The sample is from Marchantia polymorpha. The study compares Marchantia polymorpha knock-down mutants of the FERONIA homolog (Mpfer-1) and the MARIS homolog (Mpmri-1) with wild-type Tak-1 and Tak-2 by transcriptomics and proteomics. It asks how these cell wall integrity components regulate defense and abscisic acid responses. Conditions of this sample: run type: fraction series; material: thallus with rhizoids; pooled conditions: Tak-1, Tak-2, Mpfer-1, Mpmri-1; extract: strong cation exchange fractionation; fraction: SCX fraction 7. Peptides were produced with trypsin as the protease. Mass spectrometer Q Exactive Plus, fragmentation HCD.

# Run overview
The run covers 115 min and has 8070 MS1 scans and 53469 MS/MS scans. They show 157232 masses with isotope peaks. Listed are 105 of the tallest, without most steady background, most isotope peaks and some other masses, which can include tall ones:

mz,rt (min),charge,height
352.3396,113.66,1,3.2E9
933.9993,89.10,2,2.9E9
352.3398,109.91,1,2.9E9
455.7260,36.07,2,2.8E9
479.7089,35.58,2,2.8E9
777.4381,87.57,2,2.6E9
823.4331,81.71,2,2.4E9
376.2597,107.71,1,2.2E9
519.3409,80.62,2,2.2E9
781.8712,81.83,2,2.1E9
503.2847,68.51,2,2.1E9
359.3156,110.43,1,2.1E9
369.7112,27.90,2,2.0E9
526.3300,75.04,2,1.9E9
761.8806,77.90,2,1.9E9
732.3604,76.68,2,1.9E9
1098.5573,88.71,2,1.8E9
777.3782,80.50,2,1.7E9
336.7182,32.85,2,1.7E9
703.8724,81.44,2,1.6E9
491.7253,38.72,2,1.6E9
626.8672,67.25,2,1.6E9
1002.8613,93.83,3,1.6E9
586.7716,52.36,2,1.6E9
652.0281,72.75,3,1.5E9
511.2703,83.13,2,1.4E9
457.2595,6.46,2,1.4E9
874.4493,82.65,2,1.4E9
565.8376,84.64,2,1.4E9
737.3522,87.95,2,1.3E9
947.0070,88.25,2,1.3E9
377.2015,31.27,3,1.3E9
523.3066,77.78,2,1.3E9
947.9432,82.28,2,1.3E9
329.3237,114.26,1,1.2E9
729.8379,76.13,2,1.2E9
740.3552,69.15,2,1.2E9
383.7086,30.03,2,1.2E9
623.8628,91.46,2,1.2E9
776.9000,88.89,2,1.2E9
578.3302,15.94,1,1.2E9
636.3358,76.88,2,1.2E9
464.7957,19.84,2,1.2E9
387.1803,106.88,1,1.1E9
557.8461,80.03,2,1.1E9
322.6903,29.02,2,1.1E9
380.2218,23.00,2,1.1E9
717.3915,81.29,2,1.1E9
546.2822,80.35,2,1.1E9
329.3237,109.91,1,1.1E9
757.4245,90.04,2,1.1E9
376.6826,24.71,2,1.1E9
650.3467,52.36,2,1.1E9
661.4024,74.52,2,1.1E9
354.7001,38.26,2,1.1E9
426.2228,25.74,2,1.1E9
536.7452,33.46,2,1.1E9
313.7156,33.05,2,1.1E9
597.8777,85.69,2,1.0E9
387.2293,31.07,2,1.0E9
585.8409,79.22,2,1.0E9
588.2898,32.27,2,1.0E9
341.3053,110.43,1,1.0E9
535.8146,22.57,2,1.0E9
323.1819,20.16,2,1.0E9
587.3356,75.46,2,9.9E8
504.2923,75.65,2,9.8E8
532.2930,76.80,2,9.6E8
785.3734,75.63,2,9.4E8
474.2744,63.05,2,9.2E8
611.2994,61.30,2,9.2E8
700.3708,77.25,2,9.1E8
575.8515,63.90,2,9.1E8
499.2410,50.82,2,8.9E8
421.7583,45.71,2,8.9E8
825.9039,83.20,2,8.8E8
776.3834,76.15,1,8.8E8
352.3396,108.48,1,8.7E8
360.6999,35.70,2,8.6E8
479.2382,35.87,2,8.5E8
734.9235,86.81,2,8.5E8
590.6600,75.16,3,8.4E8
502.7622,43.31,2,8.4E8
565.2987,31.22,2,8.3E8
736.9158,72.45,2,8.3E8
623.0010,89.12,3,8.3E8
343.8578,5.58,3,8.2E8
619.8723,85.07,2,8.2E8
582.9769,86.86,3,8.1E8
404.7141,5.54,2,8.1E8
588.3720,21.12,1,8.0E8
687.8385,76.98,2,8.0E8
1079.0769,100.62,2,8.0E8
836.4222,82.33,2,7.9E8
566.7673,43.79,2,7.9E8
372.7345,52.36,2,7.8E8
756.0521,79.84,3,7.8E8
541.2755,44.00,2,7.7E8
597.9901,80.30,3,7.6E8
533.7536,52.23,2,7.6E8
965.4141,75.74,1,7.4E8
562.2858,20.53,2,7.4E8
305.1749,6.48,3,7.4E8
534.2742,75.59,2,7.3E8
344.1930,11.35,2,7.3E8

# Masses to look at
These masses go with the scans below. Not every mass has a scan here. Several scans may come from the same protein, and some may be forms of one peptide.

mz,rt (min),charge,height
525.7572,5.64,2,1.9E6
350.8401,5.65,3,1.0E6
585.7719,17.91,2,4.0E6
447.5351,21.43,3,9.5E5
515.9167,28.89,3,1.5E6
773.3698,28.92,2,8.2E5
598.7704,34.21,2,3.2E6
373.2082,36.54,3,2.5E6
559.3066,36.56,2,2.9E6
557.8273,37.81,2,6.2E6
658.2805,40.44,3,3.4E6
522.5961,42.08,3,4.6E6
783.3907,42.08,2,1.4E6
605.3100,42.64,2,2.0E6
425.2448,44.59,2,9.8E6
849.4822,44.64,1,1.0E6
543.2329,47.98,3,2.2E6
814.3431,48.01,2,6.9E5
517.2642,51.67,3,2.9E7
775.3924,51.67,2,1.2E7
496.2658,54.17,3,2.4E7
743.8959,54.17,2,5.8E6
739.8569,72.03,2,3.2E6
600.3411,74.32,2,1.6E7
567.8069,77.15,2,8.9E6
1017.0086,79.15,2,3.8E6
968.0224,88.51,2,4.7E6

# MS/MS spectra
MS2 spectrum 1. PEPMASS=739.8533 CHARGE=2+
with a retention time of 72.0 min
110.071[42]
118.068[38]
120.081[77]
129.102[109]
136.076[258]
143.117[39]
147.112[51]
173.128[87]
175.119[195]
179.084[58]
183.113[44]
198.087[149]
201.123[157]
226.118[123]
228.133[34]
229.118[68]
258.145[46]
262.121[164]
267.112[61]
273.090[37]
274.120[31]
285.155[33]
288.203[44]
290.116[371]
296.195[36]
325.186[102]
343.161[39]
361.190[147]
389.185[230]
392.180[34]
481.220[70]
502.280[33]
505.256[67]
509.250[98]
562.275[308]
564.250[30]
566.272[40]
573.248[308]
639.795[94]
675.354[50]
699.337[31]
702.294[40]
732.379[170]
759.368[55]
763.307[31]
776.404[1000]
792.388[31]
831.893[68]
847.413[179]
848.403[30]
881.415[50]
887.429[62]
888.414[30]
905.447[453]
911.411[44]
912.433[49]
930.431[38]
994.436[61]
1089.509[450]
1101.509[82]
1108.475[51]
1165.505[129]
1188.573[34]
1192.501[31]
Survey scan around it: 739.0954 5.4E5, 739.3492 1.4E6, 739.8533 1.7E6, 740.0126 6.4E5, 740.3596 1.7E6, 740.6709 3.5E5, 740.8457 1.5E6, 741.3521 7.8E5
Peak identities: 173.13 a2; 175.12 y1; 183.11 b2-H2O; 201.12 b2; 228.13 internal GLG; 258.15 internal SLG; 285.16 internal LGN; 288.20 y2; 296.20 b3-H2O; 343.16 internal DGLG; 505.26 y4; 562.28 y5; 639.80 y12 2+; 675.35 y6; 732.38 y7; 847.41 y8; 994.44 y9; 1101.51 y11-CH4SO; 1108.48 y10; 1165.51 y11
Suggested sequence: LSLGNM[Oxidation]DGLGGC[Carbamidomethyl]LR
Confidence: 90%
Alternatives: n/a
Source protein: Uncharacterized protein (Mp_3g19100, A0AAF6B2E8)

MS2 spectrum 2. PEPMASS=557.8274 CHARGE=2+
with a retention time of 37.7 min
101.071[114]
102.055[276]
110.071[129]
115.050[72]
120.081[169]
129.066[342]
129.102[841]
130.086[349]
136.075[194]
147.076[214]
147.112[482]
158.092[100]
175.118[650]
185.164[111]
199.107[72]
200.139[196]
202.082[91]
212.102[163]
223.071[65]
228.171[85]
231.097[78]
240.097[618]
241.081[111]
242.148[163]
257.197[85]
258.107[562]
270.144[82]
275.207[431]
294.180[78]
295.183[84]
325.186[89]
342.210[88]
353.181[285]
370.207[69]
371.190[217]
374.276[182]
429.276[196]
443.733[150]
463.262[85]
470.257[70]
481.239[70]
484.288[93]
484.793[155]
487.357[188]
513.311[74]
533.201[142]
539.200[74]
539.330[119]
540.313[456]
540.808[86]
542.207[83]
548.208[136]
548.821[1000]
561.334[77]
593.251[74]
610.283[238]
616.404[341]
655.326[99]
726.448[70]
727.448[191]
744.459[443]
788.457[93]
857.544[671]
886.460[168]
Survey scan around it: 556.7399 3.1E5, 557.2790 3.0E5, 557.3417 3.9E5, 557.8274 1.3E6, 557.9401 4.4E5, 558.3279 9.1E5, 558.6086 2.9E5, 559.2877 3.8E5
Peak identities: 101.07 imm Q; 102.06 a1; 129.10 y1-H2O; 130.09 y1-NH3; 147.11 y1; 228.17 internal VK; 240.10 b2-H2O; 241.08 b2-NH3; 242.15 internal QL; 257.20 y2-H2O; 258.11 b2; 275.21 y2; 353.18 b3-H2O; 370.21 internal QLQ; 371.19 b3; 374.28 y3; 429.28 y7 2+; 470.26 internal QELV; 481.24 b4-H2O; 484.79 y8-NH3 2+; 487.36 y4; 548.82 precursor-H2O 2+; 610.28 b5-H2O; 616.40 y5; 726.45 y6-H2O; 744.46 y6; 857.54 y7
Suggested sequence: EQLQELVKK
Confidence: 99%
Alternatives: n/a
Source protein: isopentenyl-diphosphate Delta-isomerase (AXG93_745s1210, A0A176VQY4)

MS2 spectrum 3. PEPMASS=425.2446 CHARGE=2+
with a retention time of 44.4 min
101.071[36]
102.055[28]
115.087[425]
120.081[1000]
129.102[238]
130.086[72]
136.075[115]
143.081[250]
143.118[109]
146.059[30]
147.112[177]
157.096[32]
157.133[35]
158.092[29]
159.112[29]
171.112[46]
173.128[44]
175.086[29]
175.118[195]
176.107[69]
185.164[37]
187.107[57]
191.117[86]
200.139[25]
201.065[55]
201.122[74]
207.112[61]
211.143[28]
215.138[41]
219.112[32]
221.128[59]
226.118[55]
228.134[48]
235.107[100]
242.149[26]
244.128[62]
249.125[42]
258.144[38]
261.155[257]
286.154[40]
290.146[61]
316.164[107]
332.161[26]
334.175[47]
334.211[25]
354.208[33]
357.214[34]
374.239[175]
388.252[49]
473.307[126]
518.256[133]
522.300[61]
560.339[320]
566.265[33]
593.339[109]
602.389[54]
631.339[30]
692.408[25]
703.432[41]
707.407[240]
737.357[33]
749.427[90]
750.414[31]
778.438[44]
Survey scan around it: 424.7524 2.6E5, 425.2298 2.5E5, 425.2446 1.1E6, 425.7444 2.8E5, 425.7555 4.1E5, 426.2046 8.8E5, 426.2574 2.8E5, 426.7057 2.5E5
Peak identities: 115.09 a2; 120.08 imm F; 129.10 y1-H2O; 130.09 y1-NH3; 143.08 b2; 147.11 y1; 159.11 internal SV-CO; 187.11 internal SV; 191.12 internal AF-CO; 200.14 internal IN-CO; 207.11 internal FS-CO; 219.11 internal AF; 228.13 internal IN; 235.11 internal FS; 244.13 y2-NH3; 261.16 y2; 290.15 b3; 316.16 internal FSV-H2O; 334.18 internal FSV; 354.21 y6 2+; 357.21 y3-NH3; 374.24 y3; 473.31 y4; 560.34 y5; 707.41 y6; 778.44 y7
Suggested sequence: AAFSVINK
Confidence: 99%
Alternatives: n/a
Source protein: Uncharacterized protein (Mp_5g07670, A0AAF6BFZ8)

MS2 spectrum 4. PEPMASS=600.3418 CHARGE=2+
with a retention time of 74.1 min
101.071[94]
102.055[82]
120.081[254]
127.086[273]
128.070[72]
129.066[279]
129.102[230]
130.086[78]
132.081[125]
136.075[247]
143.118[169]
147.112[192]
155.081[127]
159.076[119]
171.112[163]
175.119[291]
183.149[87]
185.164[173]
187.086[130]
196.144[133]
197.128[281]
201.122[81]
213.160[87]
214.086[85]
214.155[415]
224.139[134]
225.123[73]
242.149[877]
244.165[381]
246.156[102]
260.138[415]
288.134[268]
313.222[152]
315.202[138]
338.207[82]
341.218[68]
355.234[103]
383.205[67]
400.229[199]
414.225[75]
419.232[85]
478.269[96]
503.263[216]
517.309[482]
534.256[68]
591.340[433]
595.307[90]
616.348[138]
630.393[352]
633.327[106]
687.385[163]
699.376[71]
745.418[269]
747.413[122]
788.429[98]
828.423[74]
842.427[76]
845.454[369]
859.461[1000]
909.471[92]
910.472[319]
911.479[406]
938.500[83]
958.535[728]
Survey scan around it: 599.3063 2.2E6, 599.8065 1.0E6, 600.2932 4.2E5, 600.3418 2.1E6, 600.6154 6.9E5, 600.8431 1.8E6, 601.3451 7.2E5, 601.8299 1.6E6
Peak identities: 101.07 a1; 129.10 y1-H2O; 130.09 y1-NH3; 147.11 y1; 214.16 a2; 224.14 b2-H2O; 225.12 b2-NH3; 242.15 b2; 244.17 y2; 315.20 y3; 338.21 b3-NH3; 355.23 b3; 414.23 y9-H2O 2+; 503.26 y5; 591.34 precursor-H2O 2+; 616.35 y6; 687.39 y7; 788.43 y8; 828.42 y9-NH3; 845.45 y9; 958.54 y10
Suggested sequence: QLLGTAIGMAPK
Confidence: 99%
Alternatives: n/a
Source protein: Crooked neck protein (Mp_6g08750, A0AAF6BQ02)

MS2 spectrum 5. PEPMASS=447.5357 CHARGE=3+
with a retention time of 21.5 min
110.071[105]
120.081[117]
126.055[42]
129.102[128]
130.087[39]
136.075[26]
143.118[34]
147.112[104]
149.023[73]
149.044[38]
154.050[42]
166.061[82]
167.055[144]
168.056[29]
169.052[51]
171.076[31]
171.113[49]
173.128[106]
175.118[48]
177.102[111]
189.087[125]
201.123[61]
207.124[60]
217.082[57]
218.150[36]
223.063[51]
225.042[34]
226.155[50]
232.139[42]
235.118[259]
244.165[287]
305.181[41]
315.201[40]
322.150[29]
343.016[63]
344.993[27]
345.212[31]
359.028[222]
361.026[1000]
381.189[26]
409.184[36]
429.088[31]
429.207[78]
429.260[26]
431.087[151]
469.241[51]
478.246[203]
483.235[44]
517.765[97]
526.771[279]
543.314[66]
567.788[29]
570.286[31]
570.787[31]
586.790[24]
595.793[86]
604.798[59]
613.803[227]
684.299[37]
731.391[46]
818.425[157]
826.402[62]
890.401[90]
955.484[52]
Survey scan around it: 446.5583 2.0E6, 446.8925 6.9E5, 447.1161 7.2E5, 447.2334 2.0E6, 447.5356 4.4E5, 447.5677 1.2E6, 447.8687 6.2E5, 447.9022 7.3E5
Peak identities: 110.07 imm H; 175.12 y1; 189.09 a2; 217.08 b2; 232.14 y2; 826.40 y8-CH4SO; 890.40 y8
Suggested sequence: SEPHPLM[Oxidation]EGDGR
Confidence: 25%
Alternatives: n/a
Source protein: CHD3-type chromatin-remodeling factor PICKLE (AXG93_3104s1030, A0A176WQC4), if the peptide is right
Looks chimeric with: ISSPHSSTPTTPK, charge 3, m/z 447.23; its peaks: 147.11 y1; 201.12 b2; 244.17 y2; 345.21 y3; 543.31 y5; 731.39 y7; 818.43 y8; 955.48 y9

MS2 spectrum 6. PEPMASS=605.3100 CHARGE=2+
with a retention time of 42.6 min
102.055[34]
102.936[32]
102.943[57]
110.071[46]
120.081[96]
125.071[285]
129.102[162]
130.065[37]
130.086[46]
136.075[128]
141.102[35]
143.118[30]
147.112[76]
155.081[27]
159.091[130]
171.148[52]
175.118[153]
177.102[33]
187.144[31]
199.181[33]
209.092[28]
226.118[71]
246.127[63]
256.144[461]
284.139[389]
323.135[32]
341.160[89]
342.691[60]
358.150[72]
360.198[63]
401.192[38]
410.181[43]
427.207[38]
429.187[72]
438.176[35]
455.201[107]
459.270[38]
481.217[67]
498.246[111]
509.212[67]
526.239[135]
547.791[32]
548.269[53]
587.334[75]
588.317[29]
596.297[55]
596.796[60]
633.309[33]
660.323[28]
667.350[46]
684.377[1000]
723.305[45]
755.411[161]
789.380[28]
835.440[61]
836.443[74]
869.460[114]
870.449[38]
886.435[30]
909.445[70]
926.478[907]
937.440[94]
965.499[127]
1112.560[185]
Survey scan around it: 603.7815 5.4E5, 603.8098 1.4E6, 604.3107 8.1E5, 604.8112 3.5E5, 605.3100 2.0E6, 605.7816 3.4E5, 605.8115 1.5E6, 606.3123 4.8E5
Peak identities: no ion series assigned
Suggested sequence: no confident match

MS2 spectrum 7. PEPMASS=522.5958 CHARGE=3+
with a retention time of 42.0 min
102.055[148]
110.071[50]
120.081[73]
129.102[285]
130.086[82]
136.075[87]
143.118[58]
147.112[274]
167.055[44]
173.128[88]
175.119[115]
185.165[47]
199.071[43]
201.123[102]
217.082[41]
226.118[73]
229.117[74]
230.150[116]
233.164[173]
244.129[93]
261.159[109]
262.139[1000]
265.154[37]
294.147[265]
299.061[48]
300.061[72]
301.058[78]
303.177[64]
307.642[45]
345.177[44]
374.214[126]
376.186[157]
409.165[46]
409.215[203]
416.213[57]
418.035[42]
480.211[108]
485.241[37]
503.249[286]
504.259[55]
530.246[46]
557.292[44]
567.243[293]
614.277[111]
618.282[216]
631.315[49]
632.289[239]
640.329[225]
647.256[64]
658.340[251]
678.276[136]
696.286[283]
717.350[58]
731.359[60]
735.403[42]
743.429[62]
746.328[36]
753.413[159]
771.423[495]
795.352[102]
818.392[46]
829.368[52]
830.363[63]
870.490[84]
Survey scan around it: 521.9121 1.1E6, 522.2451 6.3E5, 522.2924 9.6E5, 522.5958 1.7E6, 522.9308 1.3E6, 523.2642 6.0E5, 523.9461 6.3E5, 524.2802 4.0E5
Peak identities: 102.06 imm E; 129.10 y1-H2O; 130.09 y1-NH3; 147.11 y1; 230.15 y2-CH4SO; 294.15 y2; 345.18 y3-CH4SO; 416.21 y4-CH4SO; 480.21 y4; 557.29 b5; 567.24 y5; 632.29 y6-CH4SO; 640.33 b6-H2O; 658.34 b6; 678.28 y6-H2O; 696.29 y6; 731.36 y7-CH4SO; 743.43 a7; 753.41 b7-H2O; 771.42 b7; 795.35 y7; 870.49 b8
Suggested sequence: KLEEGTLVESADM[Oxidation]K
Confidence: 99%
Alternatives: n/a
Source protein: isopentenyl-diphosphate Delta-isomerase (AXG93_745s1210, A0A176VQY4)

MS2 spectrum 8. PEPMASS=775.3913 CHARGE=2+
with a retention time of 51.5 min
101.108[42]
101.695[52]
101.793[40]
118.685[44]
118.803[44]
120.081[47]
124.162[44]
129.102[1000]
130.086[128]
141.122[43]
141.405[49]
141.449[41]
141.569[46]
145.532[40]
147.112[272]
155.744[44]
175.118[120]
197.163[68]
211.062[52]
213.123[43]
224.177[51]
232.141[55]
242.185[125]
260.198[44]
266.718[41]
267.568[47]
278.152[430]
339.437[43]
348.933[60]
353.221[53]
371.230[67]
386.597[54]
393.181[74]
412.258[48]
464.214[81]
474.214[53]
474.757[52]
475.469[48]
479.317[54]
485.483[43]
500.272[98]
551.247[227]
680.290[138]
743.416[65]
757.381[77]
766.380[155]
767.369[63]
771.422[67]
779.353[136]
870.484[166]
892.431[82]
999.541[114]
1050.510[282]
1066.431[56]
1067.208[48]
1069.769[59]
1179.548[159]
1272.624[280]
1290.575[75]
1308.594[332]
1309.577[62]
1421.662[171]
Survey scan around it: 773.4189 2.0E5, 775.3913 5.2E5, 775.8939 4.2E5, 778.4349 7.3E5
Against scan 7, this peptide measures about 16.00 Da lighter. The peaks in common include that scan's b7, b8 and y1. Shifted by that mass: that scan's y2 to 278.15, y4 to 464.21, y5 to 551.25, y6 to 680.29, y7 to 779.35.
Peak identities: 101.11 a1; 129.10 y1-H2O; 130.09 y1-NH3; 147.11 y1; 224.18 b2-H2O; 242.19 b2; 278.15 y2; 353.22 b3-H2O; 371.23 b3; 393.18 y3; 464.21 y4; 500.27 b4; 551.25 y5; 680.29 y6; 766.38 precursor-H2O 2+; 771.42 b7; 779.35 y7; 870.48 b8; 892.43 y8; 999.54 b9; 1050.51 y10; 1179.55 y11; 1272.62 b12; 1290.58 y12-H2O; 1308.59 y12; 1421.66 y13
Suggested sequence: KLEEGTLVESADMK
Confidence: 99%
Alternatives: n/a
Source protein: isopentenyl-diphosphate Delta-isomerase (AXG93_745s1210, A0A176VQY4)

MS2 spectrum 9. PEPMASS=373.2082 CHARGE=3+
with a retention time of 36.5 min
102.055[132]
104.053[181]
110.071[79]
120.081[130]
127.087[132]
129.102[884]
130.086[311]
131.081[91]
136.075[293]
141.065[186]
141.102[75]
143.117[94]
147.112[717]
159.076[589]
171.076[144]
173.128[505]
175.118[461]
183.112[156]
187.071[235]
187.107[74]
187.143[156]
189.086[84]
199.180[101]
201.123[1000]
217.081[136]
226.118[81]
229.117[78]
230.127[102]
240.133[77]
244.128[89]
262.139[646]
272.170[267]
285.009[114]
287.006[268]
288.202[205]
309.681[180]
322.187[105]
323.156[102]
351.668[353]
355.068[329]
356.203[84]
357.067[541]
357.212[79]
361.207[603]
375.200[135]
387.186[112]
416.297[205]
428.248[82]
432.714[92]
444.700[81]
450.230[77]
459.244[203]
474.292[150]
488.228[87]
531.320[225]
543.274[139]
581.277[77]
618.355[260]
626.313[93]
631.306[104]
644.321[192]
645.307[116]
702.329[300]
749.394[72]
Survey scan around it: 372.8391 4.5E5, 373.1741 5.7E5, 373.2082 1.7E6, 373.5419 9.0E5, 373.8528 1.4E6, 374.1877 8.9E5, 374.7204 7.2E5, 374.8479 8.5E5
Peak identities: 102.06 imm E; 129.10 y1-H2O; 130.09 y1-NH3; 147.11 y1; 159.08 a2; 187.07 b2; 244.13 y2-H2O; 262.14 y2; 357.21 internal KLD; 361.21 y3; 428.25 b4; 474.29 y4; 543.27 b5; 626.31 b6-H2O; 644.32 b6
Suggested sequence: GEKLDTLVDK
Confidence: 99%
Alternatives: n/a
Source protein: Uncharacterized protein (Mp_5g07670, A0AAF6BFZ8)

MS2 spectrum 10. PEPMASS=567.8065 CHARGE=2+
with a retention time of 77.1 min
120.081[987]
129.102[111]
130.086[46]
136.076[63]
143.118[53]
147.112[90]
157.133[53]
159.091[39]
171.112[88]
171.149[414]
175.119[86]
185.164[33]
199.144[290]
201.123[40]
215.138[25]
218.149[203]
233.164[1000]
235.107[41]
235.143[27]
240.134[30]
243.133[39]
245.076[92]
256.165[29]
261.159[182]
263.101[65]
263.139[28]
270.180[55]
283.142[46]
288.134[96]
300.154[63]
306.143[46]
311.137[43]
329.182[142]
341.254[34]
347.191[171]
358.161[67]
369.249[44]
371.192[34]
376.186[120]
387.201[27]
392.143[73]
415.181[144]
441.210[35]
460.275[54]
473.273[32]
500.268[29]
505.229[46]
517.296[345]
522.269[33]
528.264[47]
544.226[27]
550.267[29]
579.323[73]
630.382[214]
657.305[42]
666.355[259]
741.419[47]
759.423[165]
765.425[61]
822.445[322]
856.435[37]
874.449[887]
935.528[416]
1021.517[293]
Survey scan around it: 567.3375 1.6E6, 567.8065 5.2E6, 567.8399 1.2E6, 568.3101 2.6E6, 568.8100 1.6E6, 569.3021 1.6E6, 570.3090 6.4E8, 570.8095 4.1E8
Peak identities: 120.08 imm F; 129.10 y1-H2O; 130.09 y1-NH3; 143.12 internal LG-CO; 147.11 y1; 171.11 internal LG; 201.12 y2-NH3; 215.14 internal EL-CO; 218.15 y2; 233.16 a2; 235.11 internal FD-CO; 243.13 internal EL; 245.08 internal DE; 261.16 b2; 263.10 internal FD; 300.15 internal ELG; 329.18 y3-H2O; 347.19 y3; 358.16 internal DEL; 371.19 internal GIEA; 376.19 b3; 392.14 internal FDE; 415.18 internal DELG; 460.28 y4; 500.27 y5-NH3; 505.23 b4; 517.30 y5; 630.38 y6; 741.42 y7-H2O; 759.42 y7; 856.44 y8-H2O; 874.45 y8; 1021.52 y9
Suggested sequence: LFDELGIEAK
Confidence: 99%
Alternatives: n/a
Source protein: isopentenyl-diphosphate Delta-isomerase (AXG93_745s1210, A0A176VQY4)

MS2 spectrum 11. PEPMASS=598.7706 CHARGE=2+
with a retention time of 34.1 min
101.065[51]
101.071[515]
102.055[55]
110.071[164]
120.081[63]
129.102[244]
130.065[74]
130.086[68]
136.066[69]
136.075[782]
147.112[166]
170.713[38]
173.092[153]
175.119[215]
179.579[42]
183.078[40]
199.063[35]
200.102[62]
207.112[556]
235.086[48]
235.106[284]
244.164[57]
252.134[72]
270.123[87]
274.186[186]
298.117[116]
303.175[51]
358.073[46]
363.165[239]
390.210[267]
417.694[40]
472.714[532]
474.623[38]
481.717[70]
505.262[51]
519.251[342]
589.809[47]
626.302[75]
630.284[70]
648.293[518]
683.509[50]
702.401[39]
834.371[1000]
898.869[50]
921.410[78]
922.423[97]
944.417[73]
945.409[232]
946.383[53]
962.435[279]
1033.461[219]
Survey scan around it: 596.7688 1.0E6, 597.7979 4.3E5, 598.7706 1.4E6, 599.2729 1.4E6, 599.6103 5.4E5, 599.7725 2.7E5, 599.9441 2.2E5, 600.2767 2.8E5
Peak identities: 101.07 imm Q; 102.06 imm E; 136.08 imm Y; 175.12 y1; 200.10 internal AQ; 207.11 a2; 235.11 b2; 303.18 y2; 363.17 b3; 390.21 y3; 417.69 y6 2+; 472.71 y7-H2O 2+; 481.72 y7 2+; 519.25 y4; 630.28 y5-H2O; 648.29 y5; 834.37 y6; 944.42 y7-H2O; 945.41 y7-NH3; 962.44 y7; 1033.46 y8
Suggested sequence: YAQWEESQR
Confidence: 99%
Alternatives: n/a
Source protein: Crooked neck protein (Mp_6g08750, A0AAF6BQ02)

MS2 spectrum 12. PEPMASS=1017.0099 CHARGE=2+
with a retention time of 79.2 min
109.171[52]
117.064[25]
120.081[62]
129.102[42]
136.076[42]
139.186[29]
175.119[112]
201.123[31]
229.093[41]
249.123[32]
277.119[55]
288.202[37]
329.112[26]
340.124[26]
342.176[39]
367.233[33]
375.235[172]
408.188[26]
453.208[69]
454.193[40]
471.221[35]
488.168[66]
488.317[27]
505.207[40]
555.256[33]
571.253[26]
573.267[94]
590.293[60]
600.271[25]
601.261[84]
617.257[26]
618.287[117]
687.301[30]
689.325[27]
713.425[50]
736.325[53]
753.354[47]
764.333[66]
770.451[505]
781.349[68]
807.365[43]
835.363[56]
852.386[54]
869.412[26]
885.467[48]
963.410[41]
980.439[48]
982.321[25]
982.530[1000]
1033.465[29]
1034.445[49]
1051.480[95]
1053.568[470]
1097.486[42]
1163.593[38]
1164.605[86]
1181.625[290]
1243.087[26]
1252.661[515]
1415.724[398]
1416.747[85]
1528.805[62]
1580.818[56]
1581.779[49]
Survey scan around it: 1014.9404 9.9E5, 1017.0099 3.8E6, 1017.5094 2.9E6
Peak identities: 120.08 imm F; 136.08 imm Y; 175.12 y1; 201.12 internal IS; 229.09 internal GGN; 249.12 a2; 277.12 b2; 288.20 y2; 342.18 internal GGNL; 375.24 y3; 488.32 y4; 505.21 b5; 590.29 a6; 600.27 b6-H2O; 601.26 b6-NH3; 618.29 b6; 713.43 y6; 753.35 a7; 770.45 y7; 781.35 b7; 835.36 b8-NH3; 852.39 b8; 963.41 b9-NH3; 980.44 b9; 982.53 y9; 1033.47 b10-H2O; 1051.48 b10; 1053.57 y10; 1164.61 y11-NH3; 1181.63 y11; 1252.66 y12; 1415.72 y13; 1528.81 y14
Suggested sequence: FEGGNLYAQAPDGPQISIR
Confidence: 99%
Alternatives: n/a
Source protein: Replication factor A protein 3 (AXG93_3340s1170, A0A176VSJ1)

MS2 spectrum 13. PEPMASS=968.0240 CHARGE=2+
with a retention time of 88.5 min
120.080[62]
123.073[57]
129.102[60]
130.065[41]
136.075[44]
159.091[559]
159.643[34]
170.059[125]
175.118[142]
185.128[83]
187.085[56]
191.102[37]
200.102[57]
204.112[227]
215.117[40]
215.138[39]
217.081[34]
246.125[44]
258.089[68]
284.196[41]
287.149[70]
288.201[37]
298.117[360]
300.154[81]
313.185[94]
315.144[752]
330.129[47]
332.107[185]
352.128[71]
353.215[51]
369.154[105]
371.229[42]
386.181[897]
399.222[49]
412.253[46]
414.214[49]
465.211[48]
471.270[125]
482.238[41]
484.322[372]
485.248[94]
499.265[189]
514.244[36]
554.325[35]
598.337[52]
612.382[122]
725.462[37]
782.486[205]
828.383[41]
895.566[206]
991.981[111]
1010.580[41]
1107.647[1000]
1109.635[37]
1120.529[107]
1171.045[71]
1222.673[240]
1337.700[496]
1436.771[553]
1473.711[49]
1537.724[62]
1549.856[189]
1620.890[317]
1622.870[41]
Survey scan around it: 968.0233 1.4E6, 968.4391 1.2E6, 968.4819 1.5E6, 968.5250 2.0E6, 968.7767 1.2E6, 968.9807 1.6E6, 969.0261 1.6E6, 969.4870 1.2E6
Peak identities: 159.09 imm W; 175.12 y1; 185.13 internal AI; 200.10 internal QA; 284.20 internal AIV; 287.15 a2; 288.20 y2; 298.12 b2-NH3; 313.19 internal QAI; 315.14 b2; 330.13 internal VDD; 369.15 b3-NH3; 386.18 b3; 399.22 internal AIVD; 412.25 internal QAIV; 471.27 a4; 482.24 b4-NH3; 484.32 y4; 499.27 b4; 554.33 y10 2+; 598.34 b5; 612.38 y5; 725.46 y6; 782.49 y7; 828.38 b7; 895.57 y8; 1107.65 y10; 1222.67 y11; 1337.70 y12; 1436.77 y13; 1549.86 y14; 1620.89 y15
Suggested sequence: WQAIVDDPDLGLQPVIR
Confidence: 99%
Alternatives: n/a
Source protein: CHD3-type chromatin-remodeling factor PICKLE (AXG93_3104s1030, A0A176WQC4)

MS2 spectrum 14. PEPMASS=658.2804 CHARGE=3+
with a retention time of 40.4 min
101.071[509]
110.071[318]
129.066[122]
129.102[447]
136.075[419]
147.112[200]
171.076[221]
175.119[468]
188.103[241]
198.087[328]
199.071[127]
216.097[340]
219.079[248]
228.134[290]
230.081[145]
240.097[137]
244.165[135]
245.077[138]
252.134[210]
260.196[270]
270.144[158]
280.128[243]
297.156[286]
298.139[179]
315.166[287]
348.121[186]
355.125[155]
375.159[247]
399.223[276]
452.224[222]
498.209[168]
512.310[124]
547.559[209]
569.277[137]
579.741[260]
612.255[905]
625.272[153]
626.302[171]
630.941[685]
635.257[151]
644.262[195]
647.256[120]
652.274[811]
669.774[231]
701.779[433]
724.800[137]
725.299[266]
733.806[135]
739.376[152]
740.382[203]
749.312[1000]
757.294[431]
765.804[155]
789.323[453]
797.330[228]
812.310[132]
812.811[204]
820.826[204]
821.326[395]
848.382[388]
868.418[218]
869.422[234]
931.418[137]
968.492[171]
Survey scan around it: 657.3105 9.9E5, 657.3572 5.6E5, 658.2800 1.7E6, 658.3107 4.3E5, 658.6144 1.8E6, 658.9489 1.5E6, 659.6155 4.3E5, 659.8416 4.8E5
Peak identities: 101.07 a1; 110.07 imm H; 136.08 imm Y; 175.12 y1; 188.10 a2; 198.09 b2-H2O; 199.07 b2-NH3; 216.10 b2; 228.13 internal VQ; 245.08 internal DE; 297.16 b3-H2O; 298.14 b3-NH3; 315.17 b3; 375.16 y5 2+; 452.22 y3; 498.21 y7 2+; 579.74 y8 2+; 612.26 y4; 635.26 y9-H2O 2+; 644.26 y9 2+; 652.27 precursor-H2O 3+; 669.77 y10-CH4SO 2+; 701.78 y10 2+; 733.81 y11-CH4SO 2+; 749.31 y5; 757.29 y11-NH3 2+; 765.80 y11 2+; 820.83 y12-H2O 2+; 821.33 y12-NH3 2+; 848.38 y6; 931.42 y7-CH4SO
Suggested sequence: QSVQQDEYM[Oxidation]VHC[Carbamidomethyl]YNR
Confidence: 99%
Alternatives: n/a
Source protein: Uncharacterized protein (Mp_5g07670, A0AAF6BFZ8)

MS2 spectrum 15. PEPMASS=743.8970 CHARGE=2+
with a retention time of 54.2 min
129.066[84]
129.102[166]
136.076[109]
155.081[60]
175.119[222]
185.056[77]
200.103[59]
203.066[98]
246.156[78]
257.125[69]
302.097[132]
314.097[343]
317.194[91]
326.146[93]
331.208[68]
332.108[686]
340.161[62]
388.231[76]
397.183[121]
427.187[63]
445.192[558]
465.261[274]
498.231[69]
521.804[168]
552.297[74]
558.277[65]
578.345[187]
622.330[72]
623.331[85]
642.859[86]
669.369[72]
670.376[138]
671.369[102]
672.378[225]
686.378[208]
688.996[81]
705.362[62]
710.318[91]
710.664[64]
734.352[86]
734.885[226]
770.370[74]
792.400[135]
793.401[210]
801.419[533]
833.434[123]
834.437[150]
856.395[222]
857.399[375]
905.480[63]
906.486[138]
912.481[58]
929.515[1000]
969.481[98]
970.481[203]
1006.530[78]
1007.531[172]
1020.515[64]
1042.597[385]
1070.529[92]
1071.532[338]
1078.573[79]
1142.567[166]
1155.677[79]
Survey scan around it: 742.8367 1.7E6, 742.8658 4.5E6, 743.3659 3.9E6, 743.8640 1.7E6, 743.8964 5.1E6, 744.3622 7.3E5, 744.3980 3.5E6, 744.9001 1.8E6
Peak identities: 175.12 y1; 185.06 b2-H2O; 203.07 b2; 314.10 b3-H2O; 331.21 y3; 332.11 b3; 445.19 b4; 465.26 y8 2+; 521.80 y9 2+; 558.28 b5; 578.35 y10 2+; 672.38 y6; 734.89 precursor-H2O 2+; 801.42 y7; 912.48 y8-NH3; 929.52 y8; 1042.60 y9; 1155.68 y10
Suggested sequence: DSELIKENNLGVR
Confidence: 99%
Alternatives: n/a
Source protein: isopentenyl-diphosphate Delta-isomerase (AXG93_745s1210, A0A176VQY4)

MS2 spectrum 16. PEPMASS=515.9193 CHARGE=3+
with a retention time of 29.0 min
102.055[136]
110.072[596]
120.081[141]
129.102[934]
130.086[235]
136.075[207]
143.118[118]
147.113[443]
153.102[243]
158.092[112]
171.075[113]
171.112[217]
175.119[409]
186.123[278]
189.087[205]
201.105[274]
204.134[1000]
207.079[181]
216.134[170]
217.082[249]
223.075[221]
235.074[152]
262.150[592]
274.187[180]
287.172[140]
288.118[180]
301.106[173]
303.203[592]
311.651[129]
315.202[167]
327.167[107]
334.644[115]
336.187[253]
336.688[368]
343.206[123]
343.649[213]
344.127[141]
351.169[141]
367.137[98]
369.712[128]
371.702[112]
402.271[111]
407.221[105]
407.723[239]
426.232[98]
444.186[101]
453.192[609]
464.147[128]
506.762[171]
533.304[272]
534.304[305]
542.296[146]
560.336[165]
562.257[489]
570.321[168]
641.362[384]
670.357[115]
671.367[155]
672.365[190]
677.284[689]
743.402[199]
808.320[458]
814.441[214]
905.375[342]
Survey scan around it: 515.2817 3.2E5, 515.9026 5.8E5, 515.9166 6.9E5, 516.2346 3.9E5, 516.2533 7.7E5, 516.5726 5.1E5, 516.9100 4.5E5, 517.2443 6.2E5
Peak identities: 158.09 y1-NH3; 175.12 y1; 216.13 b2; 262.15 y2; 315.20 b3; 327.17 internal PSAA; 344.13 internal PMD; 369.71 b8 2+; 444.19 y8-H2O 2+; 453.19 y8 2+; 562.26 y5; 570.32 b6; 641.36 b7; 677.28 y6; 808.32 y7; 905.38 y8
Suggested sequence: SKVPSAAPMDGQDSR
Confidence: 90%
Alternatives: n/a
Source protein: CHD3-type chromatin-remodeling factor PICKLE (AXG93_3104s1030, A0A176WQC4)

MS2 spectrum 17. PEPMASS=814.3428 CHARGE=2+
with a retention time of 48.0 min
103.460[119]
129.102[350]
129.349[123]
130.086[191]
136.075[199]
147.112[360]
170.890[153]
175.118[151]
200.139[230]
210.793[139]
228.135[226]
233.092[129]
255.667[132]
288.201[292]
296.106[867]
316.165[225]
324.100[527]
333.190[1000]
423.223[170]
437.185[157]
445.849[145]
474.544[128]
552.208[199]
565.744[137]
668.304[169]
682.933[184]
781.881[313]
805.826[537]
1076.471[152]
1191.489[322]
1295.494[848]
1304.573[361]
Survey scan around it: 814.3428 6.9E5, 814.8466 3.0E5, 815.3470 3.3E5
Peak identities: 129.10 y1-H2O; 130.09 y1-NH3; 136.08 imm Y; 147.11 y1; 296.11 a2; 316.17 y2-NH3; 324.10 b2; 333.19 y2; 437.19 b3; 552.21 b4; 805.83 precursor-NH3 2+; 1076.47 y8; 1191.49 y9; 1295.49 b10; 1304.57 y10
Suggested sequence: C[Carbamidomethyl]YLDQNDRDDWK
Confidence: 90%
Alternatives: n/a
Source protein: Uncharacterized protein (Mp_3g19100, A0AAF6B2E8)

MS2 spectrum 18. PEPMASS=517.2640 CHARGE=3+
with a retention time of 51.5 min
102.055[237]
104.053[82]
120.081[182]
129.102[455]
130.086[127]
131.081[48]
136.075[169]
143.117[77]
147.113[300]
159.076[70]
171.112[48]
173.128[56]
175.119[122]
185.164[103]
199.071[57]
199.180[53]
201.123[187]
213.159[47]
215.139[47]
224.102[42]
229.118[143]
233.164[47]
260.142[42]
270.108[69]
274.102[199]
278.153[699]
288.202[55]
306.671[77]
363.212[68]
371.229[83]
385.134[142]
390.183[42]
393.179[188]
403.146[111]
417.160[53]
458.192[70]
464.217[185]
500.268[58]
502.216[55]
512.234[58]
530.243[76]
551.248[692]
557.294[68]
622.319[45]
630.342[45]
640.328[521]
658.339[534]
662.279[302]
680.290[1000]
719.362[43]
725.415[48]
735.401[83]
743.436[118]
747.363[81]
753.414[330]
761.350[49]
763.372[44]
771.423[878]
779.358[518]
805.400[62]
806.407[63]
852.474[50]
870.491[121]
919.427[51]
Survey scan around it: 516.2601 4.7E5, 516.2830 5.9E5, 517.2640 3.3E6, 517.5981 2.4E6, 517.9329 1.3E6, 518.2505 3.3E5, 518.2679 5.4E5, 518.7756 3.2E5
Same neutral mass as scan 8, at another charge and at about the same time. Shared peaks include that scan's b8, y1, y2, y3, y4, y5, y6 and y7.
Peak identities: 102.06 imm E; 104.05 imm M; 129.10 y1-H2O; 130.09 y1-NH3; 131.08 internal GT-CO; 147.11 y1; 159.08 internal GT; 185.16 internal LV-CO; 201.12 internal VE-CO; 213.16 internal LV; 215.14 internal TL; 229.12 internal VE; 260.14 y2-H2O; 274.10 internal SAD; 278.15 y2; 371.23 b3; 390.18 y7 2+; 393.18 y3; 403.15 internal ESAD; 417.16 internal EEGT; 464.22 y4; 500.27 b4; 551.25 y5; 557.29 b5; 630.34 a6; 640.33 b6-H2O; 658.34 b6; 662.28 y6-H2O; 680.29 y6; 753.41 b7-H2O; 761.35 y7-H2O; 771.42 b7; 779.36 y7; 852.47 b8-H2O; 870.49 b8
Suggested sequence: KLEEGTLVESADMK
Confidence: 99%
Alternatives: n/a
Source protein: isopentenyl-diphosphate Delta-isomerase (AXG93_745s1210, A0A176VQY4)

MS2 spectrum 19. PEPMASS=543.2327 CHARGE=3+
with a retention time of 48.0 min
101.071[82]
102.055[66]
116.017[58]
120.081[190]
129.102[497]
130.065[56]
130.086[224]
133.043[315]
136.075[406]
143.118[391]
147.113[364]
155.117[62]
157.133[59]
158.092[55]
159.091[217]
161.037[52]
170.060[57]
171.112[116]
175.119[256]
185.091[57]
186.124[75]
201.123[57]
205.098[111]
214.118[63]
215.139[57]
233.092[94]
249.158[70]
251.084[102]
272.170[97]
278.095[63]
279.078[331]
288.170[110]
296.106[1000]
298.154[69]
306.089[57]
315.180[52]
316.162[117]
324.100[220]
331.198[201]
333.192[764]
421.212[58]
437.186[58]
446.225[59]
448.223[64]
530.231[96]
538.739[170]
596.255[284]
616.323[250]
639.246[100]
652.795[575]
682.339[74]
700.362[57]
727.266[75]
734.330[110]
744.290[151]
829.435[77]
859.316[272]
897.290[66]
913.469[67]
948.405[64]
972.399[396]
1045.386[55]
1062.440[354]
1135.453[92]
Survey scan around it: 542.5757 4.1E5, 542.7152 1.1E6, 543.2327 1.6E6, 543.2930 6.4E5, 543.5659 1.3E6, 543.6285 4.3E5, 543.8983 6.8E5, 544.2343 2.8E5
Same neutral mass as scan 17, at another charge and at about the same time. Shared peaks include scan 17's b2, b3, y1 and y2.
Peak identities: 101.07 imm Q; 129.10 y1-H2O; 130.09 y1-NH3; 133.04 a1; 136.08 imm Y; 147.11 y1; 159.09 imm W; 296.11 a2; 306.09 b2-H2O; 315.18 y2-H2O; 316.16 y2-NH3; 324.10 b2; 333.19 y2; 437.19 b3; 448.22 y3; 530.23 y8-NH3 2+; 538.74 y8 2+; 596.26 y9 2+; 639.25 b10-H2O 2+; 652.80 y10 2+; 734.33 y11 2+; 948.41 y7
Suggested sequence: C[Carbamidomethyl]YLDQNDRDDWK
Confidence: 99%
Alternatives: n/a
Source protein: Uncharacterized protein (Mp_3g19100, A0AAF6B2E8)

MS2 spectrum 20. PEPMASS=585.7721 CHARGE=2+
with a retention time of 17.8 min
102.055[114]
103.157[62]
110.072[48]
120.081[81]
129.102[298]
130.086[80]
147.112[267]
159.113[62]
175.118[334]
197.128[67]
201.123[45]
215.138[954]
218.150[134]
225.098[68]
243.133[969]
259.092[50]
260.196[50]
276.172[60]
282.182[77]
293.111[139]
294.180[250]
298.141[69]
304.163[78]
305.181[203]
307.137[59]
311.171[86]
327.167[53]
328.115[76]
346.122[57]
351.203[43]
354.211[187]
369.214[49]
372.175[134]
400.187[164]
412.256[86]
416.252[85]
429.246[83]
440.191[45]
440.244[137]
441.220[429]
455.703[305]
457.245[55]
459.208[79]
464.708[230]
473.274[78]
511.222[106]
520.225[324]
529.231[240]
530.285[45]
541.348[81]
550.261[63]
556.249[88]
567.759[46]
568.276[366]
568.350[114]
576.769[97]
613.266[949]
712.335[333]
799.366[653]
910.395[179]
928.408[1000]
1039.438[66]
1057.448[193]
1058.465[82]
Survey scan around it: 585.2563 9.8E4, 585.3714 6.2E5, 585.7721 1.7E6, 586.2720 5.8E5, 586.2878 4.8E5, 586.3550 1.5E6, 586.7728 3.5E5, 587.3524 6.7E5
Peak identities: 102.06 imm E; 110.07 imm H; 175.12 y1; 215.14 a2; 243.13 b2; 259.09 internal EE; 304.16 y2; 307.14 y5 2+; 328.12 internal EES-H2O; 346.12 internal EES; 372.18 b3; 400.19 y7 2+; 441.22 y3; 455.70 y8-H2O 2+; 459.21 b4; 464.71 y8 2+; 520.23 y9-H2O 2+; 529.23 y9 2+; 556.25 y4; 576.77 precursor-H2O 2+; 613.27 y5; 712.34 y6; 799.37 y7; 910.40 y8-H2O; 928.41 y8; 1039.44 y9-H2O; 1057.45 y9
Suggested sequence: LEESVGDHER
Confidence: 99%
Alternatives: n/a
Source protein: Crooked neck protein (Mp_6g08750, A0AAF6BQ02)

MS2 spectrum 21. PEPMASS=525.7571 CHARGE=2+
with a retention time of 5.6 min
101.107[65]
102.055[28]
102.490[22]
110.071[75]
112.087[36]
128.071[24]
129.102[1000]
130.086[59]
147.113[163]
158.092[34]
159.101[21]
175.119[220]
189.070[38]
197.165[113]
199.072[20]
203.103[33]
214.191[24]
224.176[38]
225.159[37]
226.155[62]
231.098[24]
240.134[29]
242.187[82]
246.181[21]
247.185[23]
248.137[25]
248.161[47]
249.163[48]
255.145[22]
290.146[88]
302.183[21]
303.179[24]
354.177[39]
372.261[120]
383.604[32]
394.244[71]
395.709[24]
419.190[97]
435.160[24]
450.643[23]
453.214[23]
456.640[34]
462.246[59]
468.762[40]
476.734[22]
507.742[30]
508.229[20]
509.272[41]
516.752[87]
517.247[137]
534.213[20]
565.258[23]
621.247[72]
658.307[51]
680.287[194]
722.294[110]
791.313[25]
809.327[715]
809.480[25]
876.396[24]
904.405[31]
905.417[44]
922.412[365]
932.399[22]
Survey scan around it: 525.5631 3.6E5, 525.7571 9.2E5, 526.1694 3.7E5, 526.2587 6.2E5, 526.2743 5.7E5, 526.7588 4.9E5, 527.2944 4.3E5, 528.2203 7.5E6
Peak identities: 101.11 a1; 102.06 imm E; 112.09 imm R-NH3; 158.09 y1-NH3; 175.12 y1; 214.19 a2; 224.18 b2-H2O; 225.16 b2-NH3; 242.19 b2; 290.15 y2; 419.19 y3; 516.75 precursor-H2O 2+; 517.25 precursor-NH3 2+; 534.21 y4; 621.25 y5; 722.29 y6; 791.31 y7-H2O; 809.33 y7; 876.40 b8; 904.41 y8-H2O; 922.41 y8
Suggested sequence: KLSTSDEDR
Confidence: 99%
Alternatives: n/a
Source protein: CHD3-type chromatin-remodeling factor PICKLE (AXG93_3104s1030, A0A176WQC4)

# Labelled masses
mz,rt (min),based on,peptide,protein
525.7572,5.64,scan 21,KLSTSDEDR,CHD3-type chromatin-remodeling factor PICKLE (A0A176WQC4)
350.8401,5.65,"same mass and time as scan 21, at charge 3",KLSTSDEDR,CHD3-type chromatin-remodeling factor PICKLE (A0A176WQC4)
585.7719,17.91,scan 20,LEESVGDHER,Crooked neck protein (A0AAF6BQ02)
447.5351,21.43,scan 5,SEPHPLM[Oxidation]EGDGR (only a guess),"CHD3-type chromatin-remodeling factor PICKLE (A0A176WQC4), if the peptide is right"
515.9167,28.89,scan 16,SKVPSAAPMDGQDSR,CHD3-type chromatin-remodeling factor PICKLE (A0A176WQC4)
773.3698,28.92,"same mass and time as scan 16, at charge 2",SKVPSAAPMDGQDSR,CHD3-type chromatin-remodeling factor PICKLE (A0A176WQC4)
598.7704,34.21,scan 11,YAQWEESQR,Crooked neck protein (A0AAF6BQ02)
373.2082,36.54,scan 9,GEKLDTLVDK,Uncharacterized protein (A0AAF6BFZ8)
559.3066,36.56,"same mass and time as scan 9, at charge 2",GEKLDTLVDK,Uncharacterized protein (A0AAF6BFZ8)
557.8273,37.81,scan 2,EQLQELVKK,isopentenyl-diphosphate Delta-isomerase (A0A176VQY4)
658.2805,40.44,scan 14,QSVQQDEYM[Oxidation]VHC[Carbamidomethyl]YNR,Uncharacterized protein (A0AAF6BFZ8)
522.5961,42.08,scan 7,KLEEGTLVESADM[Oxidation]K,isopentenyl-diphosphate Delta-isomerase (A0A176VQY4)
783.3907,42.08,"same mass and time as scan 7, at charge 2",KLEEGTLVESADM[Oxidation]K,isopentenyl-diphosphate Delta-isomerase (A0A176VQY4)
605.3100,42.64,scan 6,unknown,-
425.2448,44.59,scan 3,AAFSVINK,Uncharacterized protein (A0AAF6BFZ8)
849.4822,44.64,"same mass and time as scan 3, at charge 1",AAFSVINK,Uncharacterized protein (A0AAF6BFZ8)
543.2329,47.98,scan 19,C[Carbamidomethyl]YLDQNDRDDWK,Uncharacterized protein (A0AAF6B2E8)
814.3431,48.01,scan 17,C[Carbamidomethyl]YLDQNDRDDWK,Uncharacterized protein (A0AAF6B2E8)
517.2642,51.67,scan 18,KLEEGTLVESADMK,isopentenyl-diphosphate Delta-isomerase (A0A176VQY4)
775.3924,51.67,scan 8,KLEEGTLVESADMK,isopentenyl-diphosphate Delta-isomerase (A0A176VQY4)
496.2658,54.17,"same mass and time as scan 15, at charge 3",DSELIKENNLGVR,isopentenyl-diphosphate Delta-isomerase (A0A176VQY4)
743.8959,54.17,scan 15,DSELIKENNLGVR,isopentenyl-diphosphate Delta-isomerase (A0A176VQY4)
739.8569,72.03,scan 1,LSLGNM[Oxidation]DGLGGC[Carbamidomethyl]LR,Uncharacterized protein (A0AAF6B2E8)
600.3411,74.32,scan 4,QLLGTAIGMAPK,Crooked neck protein (A0AAF6BQ02)
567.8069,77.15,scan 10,LFDELGIEAK,isopentenyl-diphosphate Delta-isomerase (A0A176VQY4)
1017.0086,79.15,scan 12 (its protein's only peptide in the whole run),FEGGNLYAQAPDGPQISIR,Replication factor A protein 3 (A0A176VSJ1) (rests on one peptide)
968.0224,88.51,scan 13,WQAIVDDPDLGLQPVIR,CHD3-type chromatin-remodeling factor PICKLE (A0A176WQC4)

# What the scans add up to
- Scans 1, 17 and 19: 2 peptides of Uncharacterized protein (Mp_3g19100, A0AAF6B2E8). These scans cover residues 274-287 and 331-342 of its 520 residues.
- Scans 2, 7, 8, 10, 15 and 18: 4 peptides of isopentenyl-diphosphate Delta-isomerase (AXG93_745s1210, A0A176VQY4). These scans cover residues 203-215, 222-231, 287-295 and 323-336 of its 341 residues.
- Scans 3, 9 and 14: 3 peptides of Uncharacterized protein (Mp_5g07670, A0AAF6BFZ8). These scans cover residues 60-74, 91-98 and 166-175 of its 200 residues.
- Scans 4, 11 and 20: 3 peptides of Crooked neck protein (Mp_6g08750, A0AAF6BQ02). These scans cover residues 96-104, 348-357 and 442-453 of its 710 residues.
- Scans 13, 16 and 21: 3 peptides of CHD3-type chromatin-remodeling factor PICKLE (AXG93_3104s1030, A0A176WQC4). These scans cover residues 399-407, 1376-1392 and 1500-1514 of its 1766 residues. Scan 5 may belong here too.